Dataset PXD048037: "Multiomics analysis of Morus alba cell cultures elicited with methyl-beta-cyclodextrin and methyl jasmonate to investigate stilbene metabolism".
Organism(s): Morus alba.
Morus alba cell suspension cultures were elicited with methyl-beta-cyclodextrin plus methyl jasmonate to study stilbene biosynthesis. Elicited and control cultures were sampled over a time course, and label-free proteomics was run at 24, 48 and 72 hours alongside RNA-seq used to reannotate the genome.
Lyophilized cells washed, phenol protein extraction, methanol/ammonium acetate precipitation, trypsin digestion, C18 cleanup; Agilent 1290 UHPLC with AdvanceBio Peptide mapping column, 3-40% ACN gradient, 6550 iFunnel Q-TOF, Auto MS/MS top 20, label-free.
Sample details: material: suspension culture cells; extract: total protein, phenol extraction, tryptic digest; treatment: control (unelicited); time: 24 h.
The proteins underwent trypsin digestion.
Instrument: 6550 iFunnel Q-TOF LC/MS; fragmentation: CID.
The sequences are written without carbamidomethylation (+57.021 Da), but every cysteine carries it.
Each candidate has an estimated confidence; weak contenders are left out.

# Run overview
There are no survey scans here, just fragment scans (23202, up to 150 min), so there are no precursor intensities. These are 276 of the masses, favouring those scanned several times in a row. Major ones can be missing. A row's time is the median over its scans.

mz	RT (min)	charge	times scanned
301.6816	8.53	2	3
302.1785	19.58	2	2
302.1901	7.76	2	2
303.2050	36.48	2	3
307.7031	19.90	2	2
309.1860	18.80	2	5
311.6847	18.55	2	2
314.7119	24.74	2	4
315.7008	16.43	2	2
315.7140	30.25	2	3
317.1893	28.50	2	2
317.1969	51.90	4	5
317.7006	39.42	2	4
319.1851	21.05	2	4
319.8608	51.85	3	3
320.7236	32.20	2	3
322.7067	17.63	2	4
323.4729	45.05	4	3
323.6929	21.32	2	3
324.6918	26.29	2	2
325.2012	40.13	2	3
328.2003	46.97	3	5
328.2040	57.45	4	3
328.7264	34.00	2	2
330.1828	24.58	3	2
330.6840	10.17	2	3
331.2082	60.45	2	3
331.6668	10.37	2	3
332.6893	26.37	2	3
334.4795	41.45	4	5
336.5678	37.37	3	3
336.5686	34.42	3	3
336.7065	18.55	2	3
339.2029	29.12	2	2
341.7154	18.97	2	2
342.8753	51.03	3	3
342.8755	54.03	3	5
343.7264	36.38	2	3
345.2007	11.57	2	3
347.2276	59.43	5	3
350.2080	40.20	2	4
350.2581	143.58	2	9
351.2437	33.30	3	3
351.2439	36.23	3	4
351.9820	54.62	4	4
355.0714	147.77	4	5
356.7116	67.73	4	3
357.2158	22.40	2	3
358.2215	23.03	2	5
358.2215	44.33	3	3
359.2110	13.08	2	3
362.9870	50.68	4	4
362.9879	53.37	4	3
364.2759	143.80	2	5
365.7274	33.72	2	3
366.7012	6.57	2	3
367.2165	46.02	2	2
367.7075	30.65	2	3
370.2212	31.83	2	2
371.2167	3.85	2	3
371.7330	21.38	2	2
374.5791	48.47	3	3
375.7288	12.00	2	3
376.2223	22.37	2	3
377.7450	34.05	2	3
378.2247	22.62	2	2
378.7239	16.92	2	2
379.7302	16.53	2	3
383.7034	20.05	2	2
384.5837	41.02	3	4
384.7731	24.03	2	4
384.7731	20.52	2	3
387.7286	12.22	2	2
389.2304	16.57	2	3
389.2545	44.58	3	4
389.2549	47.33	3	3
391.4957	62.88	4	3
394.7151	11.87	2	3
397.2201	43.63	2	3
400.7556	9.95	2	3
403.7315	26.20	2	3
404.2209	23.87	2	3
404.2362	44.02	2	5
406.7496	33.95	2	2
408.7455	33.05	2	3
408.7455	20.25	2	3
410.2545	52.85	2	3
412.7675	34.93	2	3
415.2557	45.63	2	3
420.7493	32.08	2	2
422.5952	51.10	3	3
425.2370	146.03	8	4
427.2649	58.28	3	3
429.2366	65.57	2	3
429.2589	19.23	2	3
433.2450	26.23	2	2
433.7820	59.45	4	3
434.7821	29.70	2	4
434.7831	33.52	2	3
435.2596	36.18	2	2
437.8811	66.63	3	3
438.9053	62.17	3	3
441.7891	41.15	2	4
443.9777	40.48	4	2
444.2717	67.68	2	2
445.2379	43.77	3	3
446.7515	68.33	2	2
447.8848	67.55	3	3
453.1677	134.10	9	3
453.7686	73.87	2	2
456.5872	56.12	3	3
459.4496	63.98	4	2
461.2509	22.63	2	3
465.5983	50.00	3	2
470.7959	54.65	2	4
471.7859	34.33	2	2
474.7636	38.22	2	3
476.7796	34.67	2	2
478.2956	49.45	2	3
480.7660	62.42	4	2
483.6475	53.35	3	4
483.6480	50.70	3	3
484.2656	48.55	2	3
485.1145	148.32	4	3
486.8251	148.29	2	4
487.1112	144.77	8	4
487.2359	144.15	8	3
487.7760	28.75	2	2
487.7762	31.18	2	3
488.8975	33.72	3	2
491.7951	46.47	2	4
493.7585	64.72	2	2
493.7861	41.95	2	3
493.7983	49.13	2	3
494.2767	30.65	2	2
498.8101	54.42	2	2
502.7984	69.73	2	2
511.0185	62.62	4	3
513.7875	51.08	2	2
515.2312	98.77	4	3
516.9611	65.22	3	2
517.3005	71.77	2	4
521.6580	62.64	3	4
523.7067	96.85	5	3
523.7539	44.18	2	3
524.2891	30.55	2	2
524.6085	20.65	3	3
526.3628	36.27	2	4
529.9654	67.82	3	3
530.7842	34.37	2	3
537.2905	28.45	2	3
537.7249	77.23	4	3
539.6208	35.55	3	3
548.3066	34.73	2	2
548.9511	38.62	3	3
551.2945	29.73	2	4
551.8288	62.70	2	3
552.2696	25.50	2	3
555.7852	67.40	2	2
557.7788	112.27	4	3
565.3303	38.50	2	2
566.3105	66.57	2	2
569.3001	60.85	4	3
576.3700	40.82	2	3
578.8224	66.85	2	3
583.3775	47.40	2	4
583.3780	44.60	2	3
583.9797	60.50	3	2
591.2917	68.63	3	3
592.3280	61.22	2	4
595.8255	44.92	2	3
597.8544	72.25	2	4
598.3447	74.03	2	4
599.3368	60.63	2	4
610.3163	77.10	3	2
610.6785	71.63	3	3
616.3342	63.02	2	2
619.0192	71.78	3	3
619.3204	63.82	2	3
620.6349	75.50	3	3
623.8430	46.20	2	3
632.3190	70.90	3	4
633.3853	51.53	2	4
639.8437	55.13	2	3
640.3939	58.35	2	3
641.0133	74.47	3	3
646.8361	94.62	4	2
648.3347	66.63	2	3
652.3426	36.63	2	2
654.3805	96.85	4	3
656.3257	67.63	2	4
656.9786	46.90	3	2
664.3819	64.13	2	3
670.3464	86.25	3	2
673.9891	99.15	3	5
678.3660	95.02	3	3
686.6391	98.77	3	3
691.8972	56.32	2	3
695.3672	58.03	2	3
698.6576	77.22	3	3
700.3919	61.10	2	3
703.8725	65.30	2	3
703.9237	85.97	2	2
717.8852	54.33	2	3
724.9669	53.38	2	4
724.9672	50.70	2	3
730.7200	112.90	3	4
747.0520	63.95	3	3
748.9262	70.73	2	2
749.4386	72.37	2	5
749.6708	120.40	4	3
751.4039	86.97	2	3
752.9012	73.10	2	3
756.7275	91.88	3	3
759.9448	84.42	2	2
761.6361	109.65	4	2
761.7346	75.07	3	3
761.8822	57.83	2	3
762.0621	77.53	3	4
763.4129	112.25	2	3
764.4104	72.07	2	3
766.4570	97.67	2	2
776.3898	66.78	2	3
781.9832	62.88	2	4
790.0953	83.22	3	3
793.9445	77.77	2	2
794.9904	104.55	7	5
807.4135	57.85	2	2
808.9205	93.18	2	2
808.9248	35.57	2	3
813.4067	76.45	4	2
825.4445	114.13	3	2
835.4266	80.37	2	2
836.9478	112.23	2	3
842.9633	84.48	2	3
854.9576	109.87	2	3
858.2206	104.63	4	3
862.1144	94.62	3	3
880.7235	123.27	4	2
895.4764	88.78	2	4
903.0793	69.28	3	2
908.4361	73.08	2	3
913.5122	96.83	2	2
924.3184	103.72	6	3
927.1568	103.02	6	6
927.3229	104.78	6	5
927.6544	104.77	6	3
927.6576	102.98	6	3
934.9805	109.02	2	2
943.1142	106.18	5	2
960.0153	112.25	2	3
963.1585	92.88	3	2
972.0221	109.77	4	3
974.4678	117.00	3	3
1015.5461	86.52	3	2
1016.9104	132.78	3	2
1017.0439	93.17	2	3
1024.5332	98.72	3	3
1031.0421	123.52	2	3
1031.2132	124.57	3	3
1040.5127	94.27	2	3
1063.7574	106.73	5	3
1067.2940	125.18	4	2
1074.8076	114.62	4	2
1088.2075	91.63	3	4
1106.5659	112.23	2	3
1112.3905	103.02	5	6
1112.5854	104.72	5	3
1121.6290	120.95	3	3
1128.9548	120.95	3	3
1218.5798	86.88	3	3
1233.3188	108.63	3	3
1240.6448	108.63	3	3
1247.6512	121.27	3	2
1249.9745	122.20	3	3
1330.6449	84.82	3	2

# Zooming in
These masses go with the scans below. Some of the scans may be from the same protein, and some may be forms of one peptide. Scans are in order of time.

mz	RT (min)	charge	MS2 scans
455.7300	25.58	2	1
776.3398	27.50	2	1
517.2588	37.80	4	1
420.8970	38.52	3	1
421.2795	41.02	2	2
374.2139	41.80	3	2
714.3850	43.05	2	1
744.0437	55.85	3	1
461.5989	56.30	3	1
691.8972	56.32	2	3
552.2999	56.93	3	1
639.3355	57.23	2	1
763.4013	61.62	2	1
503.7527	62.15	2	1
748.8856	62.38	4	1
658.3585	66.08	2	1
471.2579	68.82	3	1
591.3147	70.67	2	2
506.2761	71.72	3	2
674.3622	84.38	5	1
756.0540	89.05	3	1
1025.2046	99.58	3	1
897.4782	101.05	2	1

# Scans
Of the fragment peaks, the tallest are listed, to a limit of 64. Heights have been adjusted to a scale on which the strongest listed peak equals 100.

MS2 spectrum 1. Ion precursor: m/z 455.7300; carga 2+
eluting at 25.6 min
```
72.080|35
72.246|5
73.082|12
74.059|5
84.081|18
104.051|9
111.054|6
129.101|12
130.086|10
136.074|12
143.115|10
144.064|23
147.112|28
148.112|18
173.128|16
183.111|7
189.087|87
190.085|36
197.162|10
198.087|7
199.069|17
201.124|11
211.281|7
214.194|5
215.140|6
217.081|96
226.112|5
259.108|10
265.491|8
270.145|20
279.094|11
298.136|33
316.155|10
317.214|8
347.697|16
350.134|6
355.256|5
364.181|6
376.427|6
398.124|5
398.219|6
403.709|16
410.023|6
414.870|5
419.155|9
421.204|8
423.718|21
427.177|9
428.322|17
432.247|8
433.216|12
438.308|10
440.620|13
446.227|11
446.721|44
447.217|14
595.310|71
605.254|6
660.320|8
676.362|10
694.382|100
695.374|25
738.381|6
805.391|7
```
Fragment matches: 147.11 = y1, 317.21 = y3, 432.25 = y4, 595.31 = y5, 694.38 = y6, 347.70 = y6^2, 398.22 = y7^2, 217.08 = b2, 316.16 = b3, 129.10 = y1-18, 130.09 = y1-17, 676.36 = y6-18, 199.07 = b2-18, 298.14 = b3-18, 189.09 = a2, 446.72 = prec-18^2, 447.22 = prec-17^2, 173.13 = internal TV-28, 201.12 = internal TV, 350.13 = internal YDA, 72.08 = immonium V, 74.06 = immonium T, 84.08 = immonium K-17, 136.07 = immonium Y
Match: DTVYDAVK [very strong, 99%]
Protein: CBS domain-containing protein CBSX3 (L484_022685, W9R5S5, Morus notabilis)

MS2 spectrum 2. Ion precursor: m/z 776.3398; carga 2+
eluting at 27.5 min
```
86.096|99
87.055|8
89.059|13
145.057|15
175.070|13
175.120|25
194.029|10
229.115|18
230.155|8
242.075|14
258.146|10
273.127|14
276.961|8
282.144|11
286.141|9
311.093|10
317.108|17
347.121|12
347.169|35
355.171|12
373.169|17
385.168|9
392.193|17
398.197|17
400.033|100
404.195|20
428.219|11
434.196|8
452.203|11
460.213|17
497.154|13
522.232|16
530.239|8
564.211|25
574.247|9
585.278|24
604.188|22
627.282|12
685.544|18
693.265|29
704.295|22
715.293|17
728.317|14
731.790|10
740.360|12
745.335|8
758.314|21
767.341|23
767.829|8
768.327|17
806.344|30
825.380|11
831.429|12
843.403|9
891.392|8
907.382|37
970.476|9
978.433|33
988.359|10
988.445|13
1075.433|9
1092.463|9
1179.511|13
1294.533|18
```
Fragment matches: 175.12 = y1, 347.17 = y3, 404.20 = y4, 564.21 = y5, 693.27 = y6, 806.34 = y7, 907.38 = y8, 978.43 = y9, 1092.46 = y10, 1179.51 = y11, 1294.53 = y12, 258.15 = b3, 373.17 = b4, 574.25 = b6, 988.45 = b10, 1075.43 = y10-17, 627.28 = b7-18, 728.32 = b8-18, 767.34 = prec-18^2, 767.83 = prec-17^2, 286.14 = internal GID, 317.11 = internal DSN, 86.10 = immonium L/I, 87.06 = immonium N
Match: SGIDSNATLECGGDR [very strong, 99%]
Protein: aldehyde dehydrogenase (NAD(+)) (L484_014994, W9RMT5, Morus notabilis)

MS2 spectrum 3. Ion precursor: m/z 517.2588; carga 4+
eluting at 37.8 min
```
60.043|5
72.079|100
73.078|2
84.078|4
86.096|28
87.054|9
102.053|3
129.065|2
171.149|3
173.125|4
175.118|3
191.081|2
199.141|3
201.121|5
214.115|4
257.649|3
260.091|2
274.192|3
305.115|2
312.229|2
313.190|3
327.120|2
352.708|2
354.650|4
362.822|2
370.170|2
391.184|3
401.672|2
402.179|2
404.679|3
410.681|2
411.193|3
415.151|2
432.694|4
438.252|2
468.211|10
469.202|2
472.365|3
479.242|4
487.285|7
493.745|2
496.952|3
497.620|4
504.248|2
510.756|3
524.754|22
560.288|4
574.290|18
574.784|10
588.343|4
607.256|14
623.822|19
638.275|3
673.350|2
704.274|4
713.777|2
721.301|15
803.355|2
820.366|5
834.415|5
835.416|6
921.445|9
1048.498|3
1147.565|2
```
Fragment matches: 391.18 = y3, 607.26 = y5, 721.30 = y6, 820.37 = y7, 410.68 = y7^2, 354.65 = b6^2, 432.69 = b8^2, 468.21 = b9^2, 1048.50 = b10, 524.75 = b10^2, 1147.57 = b11, 574.29 = b11^2, 623.82 = b12^2, 673.35 = b13^2, 704.27 = y6-17, 803.36 = y7-17, 402.18 = y7-17^2, 129.07 = internal GA, 312.23 = internal LVV, 313.19 = internal VVN, 72.08 = immonium V, 86.10 = immonium L/I, 87.05 = immonium N
Match: SMTHHNVGALVVVNSEEDK [very strong, 99%]
Protein: CBS domain-containing protein CBSX3 (L484_022685, W9R5S5, Morus notabilis)

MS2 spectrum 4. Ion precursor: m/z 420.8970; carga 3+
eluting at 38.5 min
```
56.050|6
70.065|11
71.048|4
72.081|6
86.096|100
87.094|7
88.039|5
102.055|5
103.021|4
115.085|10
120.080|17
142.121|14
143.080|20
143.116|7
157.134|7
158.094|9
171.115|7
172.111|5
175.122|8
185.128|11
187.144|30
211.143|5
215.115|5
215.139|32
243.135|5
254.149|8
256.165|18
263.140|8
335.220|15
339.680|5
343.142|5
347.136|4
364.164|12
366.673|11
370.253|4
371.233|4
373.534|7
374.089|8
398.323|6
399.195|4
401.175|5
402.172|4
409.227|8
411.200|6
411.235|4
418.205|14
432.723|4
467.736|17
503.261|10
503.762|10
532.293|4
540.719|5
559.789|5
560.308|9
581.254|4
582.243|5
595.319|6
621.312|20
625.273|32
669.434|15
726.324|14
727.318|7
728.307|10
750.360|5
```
Fragment matches: 175.12 = y1, 409.23 = y3, 621.31 = y5, 750.36 = y6, 467.74 = y8^2, 503.26 = y9^2, 373.53 = y10^3, 595.32 = y11^2, 143.08 = b2, 256.17 = b3, 158.09 = y1-17, 366.67 = y6-18^2, 115.09 = a2, 70.07 = immonium P, 86.10 = immonium L/I, 88.04 = immonium D, 102.06 = immonium E, 503.76 = y9^2+i
Match: AALAALEPDPHR [very strong, 99%]
Protein: Uncharacterized protein (L484_021100, W9RPX0, Morus notabilis)

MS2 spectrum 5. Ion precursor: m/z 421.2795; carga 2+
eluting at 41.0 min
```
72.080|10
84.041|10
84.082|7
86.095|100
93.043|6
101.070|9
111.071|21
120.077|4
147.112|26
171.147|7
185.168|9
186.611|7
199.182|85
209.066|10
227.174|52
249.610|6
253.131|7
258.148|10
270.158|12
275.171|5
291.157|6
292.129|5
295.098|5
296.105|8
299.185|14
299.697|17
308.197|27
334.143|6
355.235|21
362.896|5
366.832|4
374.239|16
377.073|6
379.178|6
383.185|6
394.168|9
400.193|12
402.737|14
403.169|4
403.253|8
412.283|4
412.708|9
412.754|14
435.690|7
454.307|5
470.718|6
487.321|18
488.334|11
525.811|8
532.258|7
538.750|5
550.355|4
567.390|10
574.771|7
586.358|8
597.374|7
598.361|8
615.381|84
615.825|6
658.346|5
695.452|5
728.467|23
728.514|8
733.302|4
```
Fragment matches: 147.11 = y1, 275.17 = y2, 374.24 = y3, 487.32 = y4, 615.38 = y5, 308.20 = y5^2, 728.47 = y6, 227.17 = b2, 355.24 = b3, 567.39 = b5, 695.45 = b6, 258.15 = y2-17, 598.36 = y5-17, 550.36 = b5-17, 199.18 = a2, 72.08 = immonium V, 84.08 = immonium K-17, 86.10 = immonium L/I, 101.07 = immonium Q
Match: LLQLVQK [very strong, 99%]
Protein: DA protein (A0A6C0TJ96, Morus alba)

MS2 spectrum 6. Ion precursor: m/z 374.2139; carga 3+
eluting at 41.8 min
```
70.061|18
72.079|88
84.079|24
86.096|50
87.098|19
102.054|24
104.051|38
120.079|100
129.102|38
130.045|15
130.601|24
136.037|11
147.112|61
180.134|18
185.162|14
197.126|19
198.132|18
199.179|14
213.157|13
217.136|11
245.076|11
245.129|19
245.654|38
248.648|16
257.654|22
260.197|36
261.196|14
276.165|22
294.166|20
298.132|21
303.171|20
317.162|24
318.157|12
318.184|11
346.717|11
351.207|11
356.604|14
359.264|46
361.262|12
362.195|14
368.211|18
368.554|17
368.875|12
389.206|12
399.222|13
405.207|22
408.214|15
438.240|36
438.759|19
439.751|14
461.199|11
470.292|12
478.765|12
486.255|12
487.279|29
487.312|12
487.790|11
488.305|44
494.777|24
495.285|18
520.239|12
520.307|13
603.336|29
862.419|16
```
Fragment matches: 147.11 = y1, 260.20 = y2, 130.60 = y2^2, 359.26 = y3, 180.13 = y3^2, 488.31 = y4, 603.34 = y5, 487.28 = y8^2, 276.17 = b2, 405.21 = b3, 317.16 = b5^2, 129.10 = y1-18, 470.29 = y4-18, 478.77 = b8-18^2, 368.21 = prec-18^3, 185.16 = internal VI-28, 213.16 = internal VI, 245.08 = internal DE, 486.26 = internal KEID, 72.08 = immonium V, 84.08 = immonium K-17, 86.10 = immonium L/I, 102.05 = immonium E, 120.08 = immonium F
Match: FKEIDEVIK [very strong, 99%]
Protein: aldehyde dehydrogenase (NAD(+)) (L484_014994, W9RMT5, Morus notabilis)

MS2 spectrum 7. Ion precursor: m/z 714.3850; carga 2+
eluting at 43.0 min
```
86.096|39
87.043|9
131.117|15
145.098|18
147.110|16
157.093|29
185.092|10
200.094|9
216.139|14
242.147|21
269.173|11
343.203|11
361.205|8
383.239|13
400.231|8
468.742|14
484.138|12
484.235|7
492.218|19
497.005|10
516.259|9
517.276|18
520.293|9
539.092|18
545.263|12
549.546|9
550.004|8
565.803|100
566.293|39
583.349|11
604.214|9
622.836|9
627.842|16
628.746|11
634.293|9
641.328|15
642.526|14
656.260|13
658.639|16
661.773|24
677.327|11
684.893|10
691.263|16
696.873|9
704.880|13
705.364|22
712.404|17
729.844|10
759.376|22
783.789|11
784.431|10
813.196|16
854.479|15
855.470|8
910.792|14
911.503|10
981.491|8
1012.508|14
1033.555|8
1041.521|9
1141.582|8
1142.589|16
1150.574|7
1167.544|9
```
Fragment matches: 1033.56 = y10, 517.28 = y10^2, 565.80 = y11^2, 185.09 = b2, 1012.51 = b10, 86.10 = immonium L/I
Match: SPLPPPPNDPAAVR [strong, 90%]
Protein: NECAP PHear domain-containing protein (L484_005644, W9RFB8, Morus notabilis)

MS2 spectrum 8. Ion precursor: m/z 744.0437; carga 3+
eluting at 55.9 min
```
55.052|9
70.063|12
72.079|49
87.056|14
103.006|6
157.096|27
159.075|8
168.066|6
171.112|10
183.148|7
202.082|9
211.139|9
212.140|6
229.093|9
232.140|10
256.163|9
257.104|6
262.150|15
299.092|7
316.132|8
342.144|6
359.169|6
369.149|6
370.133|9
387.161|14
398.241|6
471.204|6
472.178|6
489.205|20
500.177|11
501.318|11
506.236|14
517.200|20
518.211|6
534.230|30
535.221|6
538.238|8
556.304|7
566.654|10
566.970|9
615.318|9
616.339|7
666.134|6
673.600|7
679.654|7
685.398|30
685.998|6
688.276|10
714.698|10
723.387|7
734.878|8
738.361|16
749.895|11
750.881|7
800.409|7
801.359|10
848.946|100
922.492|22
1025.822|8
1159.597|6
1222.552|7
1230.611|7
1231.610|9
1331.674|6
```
Fragment matches: 232.14 = y2, 501.32 = y5, 616.34 = y6, 1159.60 = y11, 749.90 = y14^2, 800.41 = y15^2, 848.95 = y16^2, 922.49 = y17^2, 159.08 = b2, 387.16 = b4, 534.23 = b5, 369.15 = b4-18, 370.13 = b4-17, 517.20 = b5-17, 359.17 = a4, 506.24 = a5, 738.36 = prec-17^3, 157.10 = internal VG, 171.11 = internal VA, 202.08 = internal SN, 229.09 = internal NN, 70.06 = immonium P, 72.08 = immonium V, 87.06 = immonium N
Match: ASNNFPTPLEVSNKDDVAVGR [strong, 90%]
Protein: aspartate-semialdehyde dehydrogenase (L484_005522, W9R0S2, Morus notabilis)

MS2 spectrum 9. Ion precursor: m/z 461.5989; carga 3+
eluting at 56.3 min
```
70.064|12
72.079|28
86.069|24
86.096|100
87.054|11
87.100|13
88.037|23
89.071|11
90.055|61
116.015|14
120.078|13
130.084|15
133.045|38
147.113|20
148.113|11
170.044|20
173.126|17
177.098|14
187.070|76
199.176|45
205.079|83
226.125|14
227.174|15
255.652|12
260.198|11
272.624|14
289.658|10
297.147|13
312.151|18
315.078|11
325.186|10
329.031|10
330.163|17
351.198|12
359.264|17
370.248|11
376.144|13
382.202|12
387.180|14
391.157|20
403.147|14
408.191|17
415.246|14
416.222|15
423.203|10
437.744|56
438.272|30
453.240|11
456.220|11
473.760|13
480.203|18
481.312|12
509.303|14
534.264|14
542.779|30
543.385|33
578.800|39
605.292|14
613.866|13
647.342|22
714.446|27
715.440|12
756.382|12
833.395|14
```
Fragment matches: 147.11 = y1, 260.20 = y2, 359.26 = y3, 543.39 = y5, 714.45 = y7, 437.74 = y8^2, 325.19 = b4, 438.27 = b5, 509.30 = b6, 481.31 = a6, 70.06 = immonium P, 72.08 = immonium V, 86.10 = immonium L/I, 87.05 = immonium N, 87.10 = immonium L/I+i
Match: VGPALACGNAIVIK [very strong, 99%]
Protein: aldehyde dehydrogenase (NAD(+)) (L484_014994, W9RMT5, Morus notabilis)

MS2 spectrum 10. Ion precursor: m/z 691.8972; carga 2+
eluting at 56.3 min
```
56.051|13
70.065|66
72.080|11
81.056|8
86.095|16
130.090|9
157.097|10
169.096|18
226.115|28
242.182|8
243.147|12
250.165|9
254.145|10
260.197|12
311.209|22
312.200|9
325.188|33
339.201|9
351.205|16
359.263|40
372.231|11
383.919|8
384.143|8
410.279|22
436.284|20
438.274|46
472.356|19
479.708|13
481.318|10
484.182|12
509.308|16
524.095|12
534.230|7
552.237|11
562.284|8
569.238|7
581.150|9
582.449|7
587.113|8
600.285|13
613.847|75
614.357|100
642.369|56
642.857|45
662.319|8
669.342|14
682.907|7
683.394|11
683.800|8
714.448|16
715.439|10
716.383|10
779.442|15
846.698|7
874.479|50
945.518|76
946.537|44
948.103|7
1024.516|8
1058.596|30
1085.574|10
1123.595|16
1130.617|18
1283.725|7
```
Same neutral mass as scan 9, in a different charge state and at about the same time. The peaks in common include scan 9's b4, b5, b6, y2, y3 and y7.
Fragment matches: 260.20 = y2, 359.26 = y3, 472.36 = y4, 714.45 = y7, 874.48 = y8, 945.52 = y9, 1058.60 = y10, 613.85 = y12^2, 1283.73 = y13, 642.37 = y13^2, 157.10 = b2, 254.15 = b3, 325.19 = b4, 438.27 = b5, 509.31 = b6, 669.34 = b7, 1024.52 = b11, 1123.60 = b12, 410.28 = a5, 683.39 = prec-17^2, 169.10 = internal PA, 339.20 = internal GPAL, 70.07 = immonium P, 72.08 = immonium V, 86.10 = immonium L/I
Match: VGPALACGNAIVIK [very strong, 99%]
Protein: aldehyde dehydrogenase (NAD(+)) (L484_014994, W9RMT5, Morus notabilis)

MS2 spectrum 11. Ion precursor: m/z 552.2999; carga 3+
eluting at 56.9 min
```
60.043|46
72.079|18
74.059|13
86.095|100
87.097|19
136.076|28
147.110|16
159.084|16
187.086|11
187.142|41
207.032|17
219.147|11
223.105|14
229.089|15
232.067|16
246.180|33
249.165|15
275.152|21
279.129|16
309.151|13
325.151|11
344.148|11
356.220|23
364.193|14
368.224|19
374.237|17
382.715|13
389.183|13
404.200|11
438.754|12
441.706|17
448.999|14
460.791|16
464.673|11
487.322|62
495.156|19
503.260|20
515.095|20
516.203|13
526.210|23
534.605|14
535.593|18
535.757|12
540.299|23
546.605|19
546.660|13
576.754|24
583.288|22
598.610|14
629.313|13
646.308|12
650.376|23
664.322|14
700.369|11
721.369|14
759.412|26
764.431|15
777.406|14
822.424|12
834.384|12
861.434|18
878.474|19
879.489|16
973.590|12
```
Fragment matches: 147.11 = y1, 74.06 = y1^2, 246.18 = y2, 374.24 = y3, 487.32 = y4, 650.38 = y5, 764.43 = y6, 382.72 = y6^2, 878.47 = y7, 664.32 = b6, 777.41 = b7, 503.26 = b9^2, 861.43 = y7-17, 646.31 = b6-18, 759.41 = b7-18, 60.04 = immonium S, 72.08 = immonium V, 86.10 = immonium L/I, 136.08 = immonium Y, 87.10 = immonium L/I+i
Match: EKGVYSLNNYLQVK [very strong, 99%]
Protein: aldehyde dehydrogenase (NAD(+)) (L484_014994, W9RMT5, Morus notabilis)

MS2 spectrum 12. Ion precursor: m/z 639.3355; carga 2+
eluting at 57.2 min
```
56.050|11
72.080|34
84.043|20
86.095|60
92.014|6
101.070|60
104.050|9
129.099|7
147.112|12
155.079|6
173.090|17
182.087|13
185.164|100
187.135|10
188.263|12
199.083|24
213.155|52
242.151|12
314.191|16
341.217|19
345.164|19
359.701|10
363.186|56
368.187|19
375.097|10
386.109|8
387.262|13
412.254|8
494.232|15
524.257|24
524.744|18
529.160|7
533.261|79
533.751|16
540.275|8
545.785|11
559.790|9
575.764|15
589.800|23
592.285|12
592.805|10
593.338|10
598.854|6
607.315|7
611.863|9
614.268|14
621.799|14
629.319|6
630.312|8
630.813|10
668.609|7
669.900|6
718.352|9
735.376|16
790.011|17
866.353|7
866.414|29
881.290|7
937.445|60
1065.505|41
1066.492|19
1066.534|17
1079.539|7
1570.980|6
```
Fragment matches: 147.11 = y1, 363.19 = y3, 494.23 = y4, 607.32 = y5, 735.38 = y6, 368.19 = y6^2, 866.41 = y7, 937.45 = y8, 1065.51 = y9, 533.26 = y9^2, 589.80 = y10^2, 341.22 = b3, 412.25 = b4, 718.35 = y6-17, 524.26 = y9-18^2, 524.74 = y9-17^2, 185.16 = a2, 630.81 = prec-17^2, 242.15 = internal LQ, 72.08 = immonium V, 84.04 = immonium Q-17, 86.10 = immonium L/I, 101.07 = immonium Q, 104.05 = immonium M
Match: VLQAMQLMTDK [very strong, 99%]
Protein: CBS domain-containing protein CBSX3 (L484_022685, W9R5S5, Morus notabilis)

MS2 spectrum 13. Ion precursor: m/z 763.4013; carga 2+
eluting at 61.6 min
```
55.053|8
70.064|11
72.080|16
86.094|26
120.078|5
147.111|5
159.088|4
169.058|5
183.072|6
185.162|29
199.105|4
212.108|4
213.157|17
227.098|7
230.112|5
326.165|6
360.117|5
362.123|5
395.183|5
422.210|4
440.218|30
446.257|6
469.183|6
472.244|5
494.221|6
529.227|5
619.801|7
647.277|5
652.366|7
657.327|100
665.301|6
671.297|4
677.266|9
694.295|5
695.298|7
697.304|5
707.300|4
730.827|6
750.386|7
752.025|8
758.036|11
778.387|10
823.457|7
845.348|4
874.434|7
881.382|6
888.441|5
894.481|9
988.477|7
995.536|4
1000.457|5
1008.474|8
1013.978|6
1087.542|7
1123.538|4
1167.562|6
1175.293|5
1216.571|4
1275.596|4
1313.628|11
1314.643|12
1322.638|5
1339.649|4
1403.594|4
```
Fragment matches: 147.11 = y1, 446.26 = y4, 874.43 = y8, 988.48 = y9, 1087.54 = y10, 1216.57 = y11, 1313.63 = y12, 657.33 = y12^2, 213.16 = b2, 652.37 = b6, 185.16 = a2, 70.06 = immonium P, 72.08 = immonium V, 86.09 = immonium L/I
Match: VIPEVNPEAMEGIK [very strong, 99%]
Protein: aspartate-semialdehyde dehydrogenase (L484_005522, W9R0S2, Morus notabilis)

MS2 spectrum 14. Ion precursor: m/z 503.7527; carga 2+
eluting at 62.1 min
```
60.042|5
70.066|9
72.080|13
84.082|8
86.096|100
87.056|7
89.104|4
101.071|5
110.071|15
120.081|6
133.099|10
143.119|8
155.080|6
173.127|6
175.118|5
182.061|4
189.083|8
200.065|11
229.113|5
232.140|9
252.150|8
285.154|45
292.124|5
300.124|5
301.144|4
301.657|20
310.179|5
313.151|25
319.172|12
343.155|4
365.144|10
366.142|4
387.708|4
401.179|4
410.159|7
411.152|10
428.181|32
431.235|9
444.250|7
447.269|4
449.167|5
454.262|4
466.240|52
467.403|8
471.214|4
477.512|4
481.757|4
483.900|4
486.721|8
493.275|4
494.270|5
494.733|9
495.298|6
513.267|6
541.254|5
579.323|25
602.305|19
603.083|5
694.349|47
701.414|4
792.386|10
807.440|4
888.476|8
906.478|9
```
Fragment matches: 175.12 = y1, 232.14 = y2, 319.17 = y3, 466.24 = y4, 579.32 = y5, 694.35 = y6, 807.44 = y7, 200.07 = b2, 313.15 = b3, 428.18 = b4, 541.25 = b5, 410.16 = b4-18, 411.15 = b4-17, 285.15 = a3, 513.27 = a5, 86.10 = immonium L/I, 87.06 = immonium N, 120.08 = immonium F
Match: (+27.99)-GNLDIFSGR [strong, 90%]
Protein: PLAT domain-containing protein (L484_003952, W9RJ27, Morus notabilis)

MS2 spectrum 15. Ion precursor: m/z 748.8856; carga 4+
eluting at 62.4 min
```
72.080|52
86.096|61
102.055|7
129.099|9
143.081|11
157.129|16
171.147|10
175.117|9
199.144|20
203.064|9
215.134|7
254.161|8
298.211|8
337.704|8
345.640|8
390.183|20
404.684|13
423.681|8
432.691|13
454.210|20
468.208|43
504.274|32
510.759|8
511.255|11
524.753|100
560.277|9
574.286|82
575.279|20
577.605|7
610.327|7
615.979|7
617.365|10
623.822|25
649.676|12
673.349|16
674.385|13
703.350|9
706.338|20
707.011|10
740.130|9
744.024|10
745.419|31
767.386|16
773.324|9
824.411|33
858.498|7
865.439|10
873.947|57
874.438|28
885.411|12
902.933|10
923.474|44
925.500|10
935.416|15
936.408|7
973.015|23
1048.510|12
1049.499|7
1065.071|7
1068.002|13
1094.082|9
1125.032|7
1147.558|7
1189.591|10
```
Relative to scan 3, the neutral mass is about 926.51 Da heavier. Shared peaks include that scan's b8^2, b9^2, b10, b10^2, b11, b11^2, b12^2 and b13^2. Shifted by that mass, divided by the ion's charge: scan 3's y7^2 to 873.95 (y16^2 here).
Fragment matches: 175.12 = y1, 504.27 = y4, 617.37 = y5, 674.39 = y6, 745.42 = y7, 858.50 = y8, 767.39 = y14^2, 824.41 = y15^2, 873.95 = y16^2, 923.47 = y17^2, 615.98 = y17^3, 973.02 = y18^2, 1065.07 = y20^2, 925.50 = y26^3, 432.69 = b8^2, 935.42 = b9, 468.21 = b9^2, 1048.51 = b10, 524.75 = b10^2, 1147.56 = b11, 574.29 = b11^2, 623.82 = b12^2, 673.35 = b13^2, 902.93 = b17^2, 1068.00 = b20^2, 865.44 = y16-17^2, 345.64 = b6-18^2, 423.68 = b8-18^2, 171.15 = internal VV-28, 199.14 = internal VV, 298.21 = internal VVV, 72.08 = immonium V, 86.10 = immonium L/I, 102.06 = immonium E
Match: SMTHHNVGALVVVNSEEDKSIAGIVTER [very strong, 99%]
Protein: CBS domain-containing protein CBSX3 (L484_022685, W9R5S5, Morus notabilis)

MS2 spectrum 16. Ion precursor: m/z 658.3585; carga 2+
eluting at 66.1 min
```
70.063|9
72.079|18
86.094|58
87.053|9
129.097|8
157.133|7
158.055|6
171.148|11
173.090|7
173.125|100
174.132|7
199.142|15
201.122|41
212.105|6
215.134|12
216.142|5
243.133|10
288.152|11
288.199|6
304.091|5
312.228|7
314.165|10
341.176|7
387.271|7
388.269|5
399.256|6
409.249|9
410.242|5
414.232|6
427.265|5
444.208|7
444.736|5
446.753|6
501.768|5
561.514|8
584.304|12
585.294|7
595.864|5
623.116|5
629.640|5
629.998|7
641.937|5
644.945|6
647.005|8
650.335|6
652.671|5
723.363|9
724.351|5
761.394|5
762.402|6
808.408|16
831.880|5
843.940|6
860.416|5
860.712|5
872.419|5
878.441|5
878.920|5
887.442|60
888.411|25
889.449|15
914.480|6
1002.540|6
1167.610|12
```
Fragment matches: 288.20 = y2, 387.27 = y3, 761.39 = y6, 889.45 = y7, 1002.54 = y8, 501.77 = y8^2, 243.13 = b2, 314.17 = b3, 872.42 = y7-17, 409.25 = b4-18, 215.13 = a2, 72.08 = immonium V, 86.09 = immonium L/I
Match: ELAIQNMEVLR [very strong, 99%]
Protein: RNA helicase (L484_022621, W9RX56, Morus notabilis)

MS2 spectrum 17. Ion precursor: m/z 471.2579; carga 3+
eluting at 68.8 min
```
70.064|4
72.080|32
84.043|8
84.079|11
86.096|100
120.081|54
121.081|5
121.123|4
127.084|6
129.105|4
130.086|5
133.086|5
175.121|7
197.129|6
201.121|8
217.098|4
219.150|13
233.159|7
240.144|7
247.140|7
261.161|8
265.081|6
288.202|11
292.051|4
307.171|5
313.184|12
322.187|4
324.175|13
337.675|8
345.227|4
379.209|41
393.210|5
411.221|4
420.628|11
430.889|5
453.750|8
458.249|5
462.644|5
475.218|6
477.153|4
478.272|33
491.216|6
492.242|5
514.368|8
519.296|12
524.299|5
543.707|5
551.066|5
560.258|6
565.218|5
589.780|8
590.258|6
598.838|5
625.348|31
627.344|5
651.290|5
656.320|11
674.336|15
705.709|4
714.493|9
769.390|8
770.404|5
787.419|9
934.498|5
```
Fragment matches: 175.12 = y1, 322.19 = y2, 379.21 = y3, 478.27 = y4, 625.35 = y5, 674.34 = b6, 337.68 = b6^2, 787.42 = b7, 934.50 = b8, 656.32 = b6-18, 770.40 = b7-17, 261.16 = internal IF, 72.08 = immonium V, 84.08 = immonium K-17, 86.10 = immonium L/I, 120.08 = immonium F
Match: TDKDLTIFVGFR [very strong, 99%]
Protein: DA protein (A0A6C0TJ96, Morus alba)

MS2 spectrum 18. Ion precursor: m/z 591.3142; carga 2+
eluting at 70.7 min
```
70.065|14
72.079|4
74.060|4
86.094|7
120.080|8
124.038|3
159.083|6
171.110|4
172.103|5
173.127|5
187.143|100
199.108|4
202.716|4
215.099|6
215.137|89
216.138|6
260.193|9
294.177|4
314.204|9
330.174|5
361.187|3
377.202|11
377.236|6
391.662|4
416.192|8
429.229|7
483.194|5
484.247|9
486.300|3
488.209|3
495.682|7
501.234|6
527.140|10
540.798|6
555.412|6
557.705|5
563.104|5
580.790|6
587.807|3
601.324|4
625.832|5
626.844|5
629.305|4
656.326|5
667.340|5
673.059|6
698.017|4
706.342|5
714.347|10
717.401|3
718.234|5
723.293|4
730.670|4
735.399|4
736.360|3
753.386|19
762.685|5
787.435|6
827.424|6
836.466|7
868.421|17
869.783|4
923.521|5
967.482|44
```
Fragment matches: 294.18 = y2, 656.33 = y5, 753.39 = y6, 377.20 = y6^2, 868.42 = y7, 967.48 = y8, 484.25 = y8^2, 540.80 = y9^2, 215.14 = b2, 314.20 = b3, 429.23 = b4, 736.36 = y6-17, 74.06 = a1, 187.14 = a2, 171.11 = internal PT-28, 199.11 = internal PT, 215.10 = internal VD, 70.07 = immonium P, 72.08 = immonium V, 86.09 = immonium L/I, 120.08 = immonium F
Match: TIVDPTNFFK [strong, 95%]
Protein: DA protein (A0A6C0TJ96, Morus alba)

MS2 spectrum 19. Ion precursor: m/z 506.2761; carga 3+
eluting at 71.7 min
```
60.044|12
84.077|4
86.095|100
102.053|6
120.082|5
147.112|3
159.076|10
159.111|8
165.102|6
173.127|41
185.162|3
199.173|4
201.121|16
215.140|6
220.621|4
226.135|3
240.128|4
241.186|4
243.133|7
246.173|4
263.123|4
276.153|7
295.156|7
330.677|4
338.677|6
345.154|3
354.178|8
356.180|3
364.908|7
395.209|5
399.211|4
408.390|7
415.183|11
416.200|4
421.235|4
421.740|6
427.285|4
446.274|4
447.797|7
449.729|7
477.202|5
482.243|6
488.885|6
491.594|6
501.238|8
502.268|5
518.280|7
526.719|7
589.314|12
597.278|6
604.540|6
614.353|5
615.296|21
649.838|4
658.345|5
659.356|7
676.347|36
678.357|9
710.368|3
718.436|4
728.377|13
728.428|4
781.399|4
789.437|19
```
Fragment matches: 676.35 = y5, 338.68 = y5^2, 789.44 = y6, 159.08 = b2, 345.15 = b3, 615.30 = b5, 728.38 = b6, 421.24 = b7^2, 658.35 = y5-18, 597.28 = b5-18, 710.37 = b6-18, 356.18 = b6-17^2, 86.10 = immonium L/I
Match: TGWRNILDCILR [strong, 90%]
Protein: Pattern formation protein (L484_025358, W9RAE1, Morus notabilis)

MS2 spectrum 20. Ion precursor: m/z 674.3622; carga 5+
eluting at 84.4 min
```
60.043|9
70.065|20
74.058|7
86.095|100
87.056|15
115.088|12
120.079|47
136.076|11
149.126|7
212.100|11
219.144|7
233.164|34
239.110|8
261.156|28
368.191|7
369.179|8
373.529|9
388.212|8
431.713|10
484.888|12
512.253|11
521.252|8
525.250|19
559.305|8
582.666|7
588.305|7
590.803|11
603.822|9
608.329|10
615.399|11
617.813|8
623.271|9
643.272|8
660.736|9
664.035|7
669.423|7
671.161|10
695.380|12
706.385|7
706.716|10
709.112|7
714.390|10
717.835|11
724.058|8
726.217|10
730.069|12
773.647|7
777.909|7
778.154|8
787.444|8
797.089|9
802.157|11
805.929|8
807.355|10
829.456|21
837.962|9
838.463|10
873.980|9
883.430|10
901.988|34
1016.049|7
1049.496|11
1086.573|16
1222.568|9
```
Fragment matches: 615.40 = y5, 787.44 = y7, 695.38 = y13^2, 837.96 = y16^2, 582.67 = y17^3, 901.99 = y18^2, 706.39 = y21^3, 730.07 = y22^3, 261.16 = b2, 883.43 = b8, 590.80 = b11^2, 829.46 = y16-17^2, 1049.50 = b10-18, 525.25 = b10-18^2, 233.16 = a2, 60.04 = immonium S, 70.07 = immonium P, 86.10 = immonium L/I, 87.06 = immonium N, 120.08 = immonium F, 706.72 = y21^3+i, 838.46 = y16^2+i
Match: FLLEHGADPSIASNLGATALHHSAGIGDIELLK [strong, 90%]
Protein: Putative ankyrin repeat protein (L484_024564, W9RTB3, Morus notabilis)

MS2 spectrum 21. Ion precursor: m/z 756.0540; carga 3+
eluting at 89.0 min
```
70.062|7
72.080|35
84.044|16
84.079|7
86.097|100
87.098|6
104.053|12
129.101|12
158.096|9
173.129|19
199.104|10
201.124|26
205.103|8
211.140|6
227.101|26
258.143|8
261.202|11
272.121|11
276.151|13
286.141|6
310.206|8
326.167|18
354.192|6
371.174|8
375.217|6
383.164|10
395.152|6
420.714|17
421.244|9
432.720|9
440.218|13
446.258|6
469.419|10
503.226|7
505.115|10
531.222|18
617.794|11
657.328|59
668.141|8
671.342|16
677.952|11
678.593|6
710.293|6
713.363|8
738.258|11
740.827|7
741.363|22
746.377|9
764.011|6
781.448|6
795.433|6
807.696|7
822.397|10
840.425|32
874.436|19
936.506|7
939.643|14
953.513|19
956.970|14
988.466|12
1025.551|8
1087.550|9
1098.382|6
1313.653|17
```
Compared with scan 13, the neutral mass is about 740.35 Da heavier. The peaks in common include scan 13's y4, y8, y9, y10, y12 and y12^2. Shifted by that mass: that scan's b2 to 953.51 (b9 here).
Fragment matches: 446.26 = y4, 874.44 = y8, 988.47 = y9, 1087.55 = y10, 1313.65 = y12, 657.33 = y12^2, 531.22 = b5, 741.36 = b7, 840.43 = b8, 953.51 = b9, 129.10 = y1-18, 503.23 = a5, 713.36 = a7, 227.10 = internal PE, 70.06 = immonium P, 72.08 = immonium V, 84.04 = immonium E-18, 86.10 = immonium L/I, 104.05 = immonium M, 87.10 = immonium L/I+i
Match: MQDGVPLVIPEVNPEAMEGIK [strong, 90%]
Protein: aspartate-semialdehyde dehydrogenase (L484_005522, W9R0S2, Morus notabilis)

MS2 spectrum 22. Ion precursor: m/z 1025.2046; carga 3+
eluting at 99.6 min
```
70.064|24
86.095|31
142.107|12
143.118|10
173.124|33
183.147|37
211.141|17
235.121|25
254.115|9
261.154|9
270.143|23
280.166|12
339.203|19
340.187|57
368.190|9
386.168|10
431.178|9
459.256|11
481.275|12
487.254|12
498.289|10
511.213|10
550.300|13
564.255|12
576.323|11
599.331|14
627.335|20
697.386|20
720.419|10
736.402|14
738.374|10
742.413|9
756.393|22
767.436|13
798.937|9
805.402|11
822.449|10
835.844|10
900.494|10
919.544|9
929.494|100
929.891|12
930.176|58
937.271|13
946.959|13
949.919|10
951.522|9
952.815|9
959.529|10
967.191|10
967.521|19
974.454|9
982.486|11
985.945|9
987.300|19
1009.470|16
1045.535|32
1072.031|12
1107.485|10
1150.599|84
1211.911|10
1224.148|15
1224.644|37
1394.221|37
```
Fragment matches: none
Match: no peptide assigned

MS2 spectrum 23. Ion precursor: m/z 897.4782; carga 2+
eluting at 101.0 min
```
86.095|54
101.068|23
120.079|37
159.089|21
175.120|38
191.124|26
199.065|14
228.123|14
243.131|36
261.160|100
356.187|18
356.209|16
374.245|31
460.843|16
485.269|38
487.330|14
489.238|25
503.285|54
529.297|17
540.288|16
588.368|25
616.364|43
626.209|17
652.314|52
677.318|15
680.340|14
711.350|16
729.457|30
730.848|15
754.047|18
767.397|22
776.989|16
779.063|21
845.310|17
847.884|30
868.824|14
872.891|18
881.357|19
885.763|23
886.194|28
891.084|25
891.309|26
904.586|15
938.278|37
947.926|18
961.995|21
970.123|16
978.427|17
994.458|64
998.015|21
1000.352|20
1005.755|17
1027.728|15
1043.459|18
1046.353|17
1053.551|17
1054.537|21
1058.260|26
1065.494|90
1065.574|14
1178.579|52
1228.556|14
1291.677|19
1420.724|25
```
Fragment matches: 175.12 = y1, 489.24 = y4, 652.31 = y5, 994.46 = y8, 1065.49 = y9, 1178.58 = y10, 1291.68 = y11, 1420.72 = y12, 767.40 = y13^2, 261.16 = b2, 374.25 = b3, 503.29 = b4, 616.36 = b5, 729.46 = b6, 485.27 = b4-18, 86.10 = immonium L/I, 120.08 = immonium F
Match: LFLELIANDIYNAER [very strong, 99%]
Protein: UDP-glucose 4-epimerase (L484_010554, W9SZ80, Morus notabilis)

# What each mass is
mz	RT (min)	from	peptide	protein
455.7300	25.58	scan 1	DTVYDAVK	CBS domain-containing protein CBSX3 (W9R5S5)
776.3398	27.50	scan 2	SGIDSNATLECGGDR	aldehyde dehydrogenase (NAD(+)) (W9RMT5)
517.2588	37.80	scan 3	SMTHHNVGALVVVNSEEDK	CBS domain-containing protein CBSX3 (W9R5S5)
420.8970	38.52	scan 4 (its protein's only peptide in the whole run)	AALAALEPDPHR	Uncharacterized protein (W9RPX0) (rests on one peptide)
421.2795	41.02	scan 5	LLQLVQK	DA protein (A0A6C0TJ96)
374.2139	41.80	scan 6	FKEIDEVIK	aldehyde dehydrogenase (NAD(+)) (W9RMT5)
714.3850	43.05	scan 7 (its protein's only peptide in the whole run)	SPLPPPPNDPAAVR	NECAP PHear domain-containing protein (W9RFB8) (rests on one peptide)
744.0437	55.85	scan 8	ASNNFPTPLEVSNKDDVAVGR	aspartate-semialdehyde dehydrogenase (W9R0S2)
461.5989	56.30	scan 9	VGPALACGNAIVIK	aldehyde dehydrogenase (NAD(+)) (W9RMT5)
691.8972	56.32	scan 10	VGPALACGNAIVIK	aldehyde dehydrogenase (NAD(+)) (W9RMT5)
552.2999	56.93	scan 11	EKGVYSLNNYLQVK	aldehyde dehydrogenase (NAD(+)) (W9RMT5)
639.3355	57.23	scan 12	VLQAMQLMTDK	CBS domain-containing protein CBSX3 (W9R5S5)
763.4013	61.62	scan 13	VIPEVNPEAMEGIK	aspartate-semialdehyde dehydrogenase (W9R0S2)
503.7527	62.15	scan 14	(+27.99)-GNLDIFSGR	PLAT domain-containing protein (W9RJ27)
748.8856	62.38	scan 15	SMTHHNVGALVVVNSEEDKSIAGIVTER	CBS domain-containing protein CBSX3 (W9R5S5)
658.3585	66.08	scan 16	ELAIQNMEVLR	RNA helicase (W9RX56)
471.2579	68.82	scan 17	TDKDLTIFVGFR	DA protein (A0A6C0TJ96)
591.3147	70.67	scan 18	TIVDPTNFFK	DA protein (A0A6C0TJ96)
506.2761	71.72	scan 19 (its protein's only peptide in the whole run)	TGWRNILDCILR	Pattern formation protein (W9RAE1) (rests on one peptide)
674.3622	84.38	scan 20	FLLEHGADPSIASNLGATALHHSAGIGDIELLK	Putative ankyrin repeat protein (W9RTB3)
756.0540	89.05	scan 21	MQDGVPLVIPEVNPEAMEGIK	aspartate-semialdehyde dehydrogenase (W9R0S2)
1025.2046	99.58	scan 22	unknown	-
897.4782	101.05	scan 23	LFLELIANDIYNAER	UDP-glucose 4-epimerase (W9SZ80)

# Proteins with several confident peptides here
- Scans 1, 3, 12 and 15: 4 peptides of CBS domain-containing protein CBSX3 (L484_022685, W9R5S5, Morus notabilis). These scans cover residues 78-113 and 150-160 of its 474 residues.
- Scans 2, 6, 9, 10 and 11: 4 peptides of aldehyde dehydrogenase (NAD(+)) (L484_014994, W9RMT5, Morus notabilis). These scans cover residues 224-237, 404-418, 455-463 and 521-534 of its 546 residues.
- Scans 5, 17 and 18: 3 peptides of DA protein (A0A6C0TJ96, Morus alba). These scans cover residues 285-296, 326-332 and 526-535 of its 550 residues.
- Scans 8, 13 and 21: 3 peptides of aspartate-semialdehyde dehydrogenase (L484_005522, W9R0S2, Morus notabilis). These scans cover residues 137-157 and 318-338 of its 376 residues.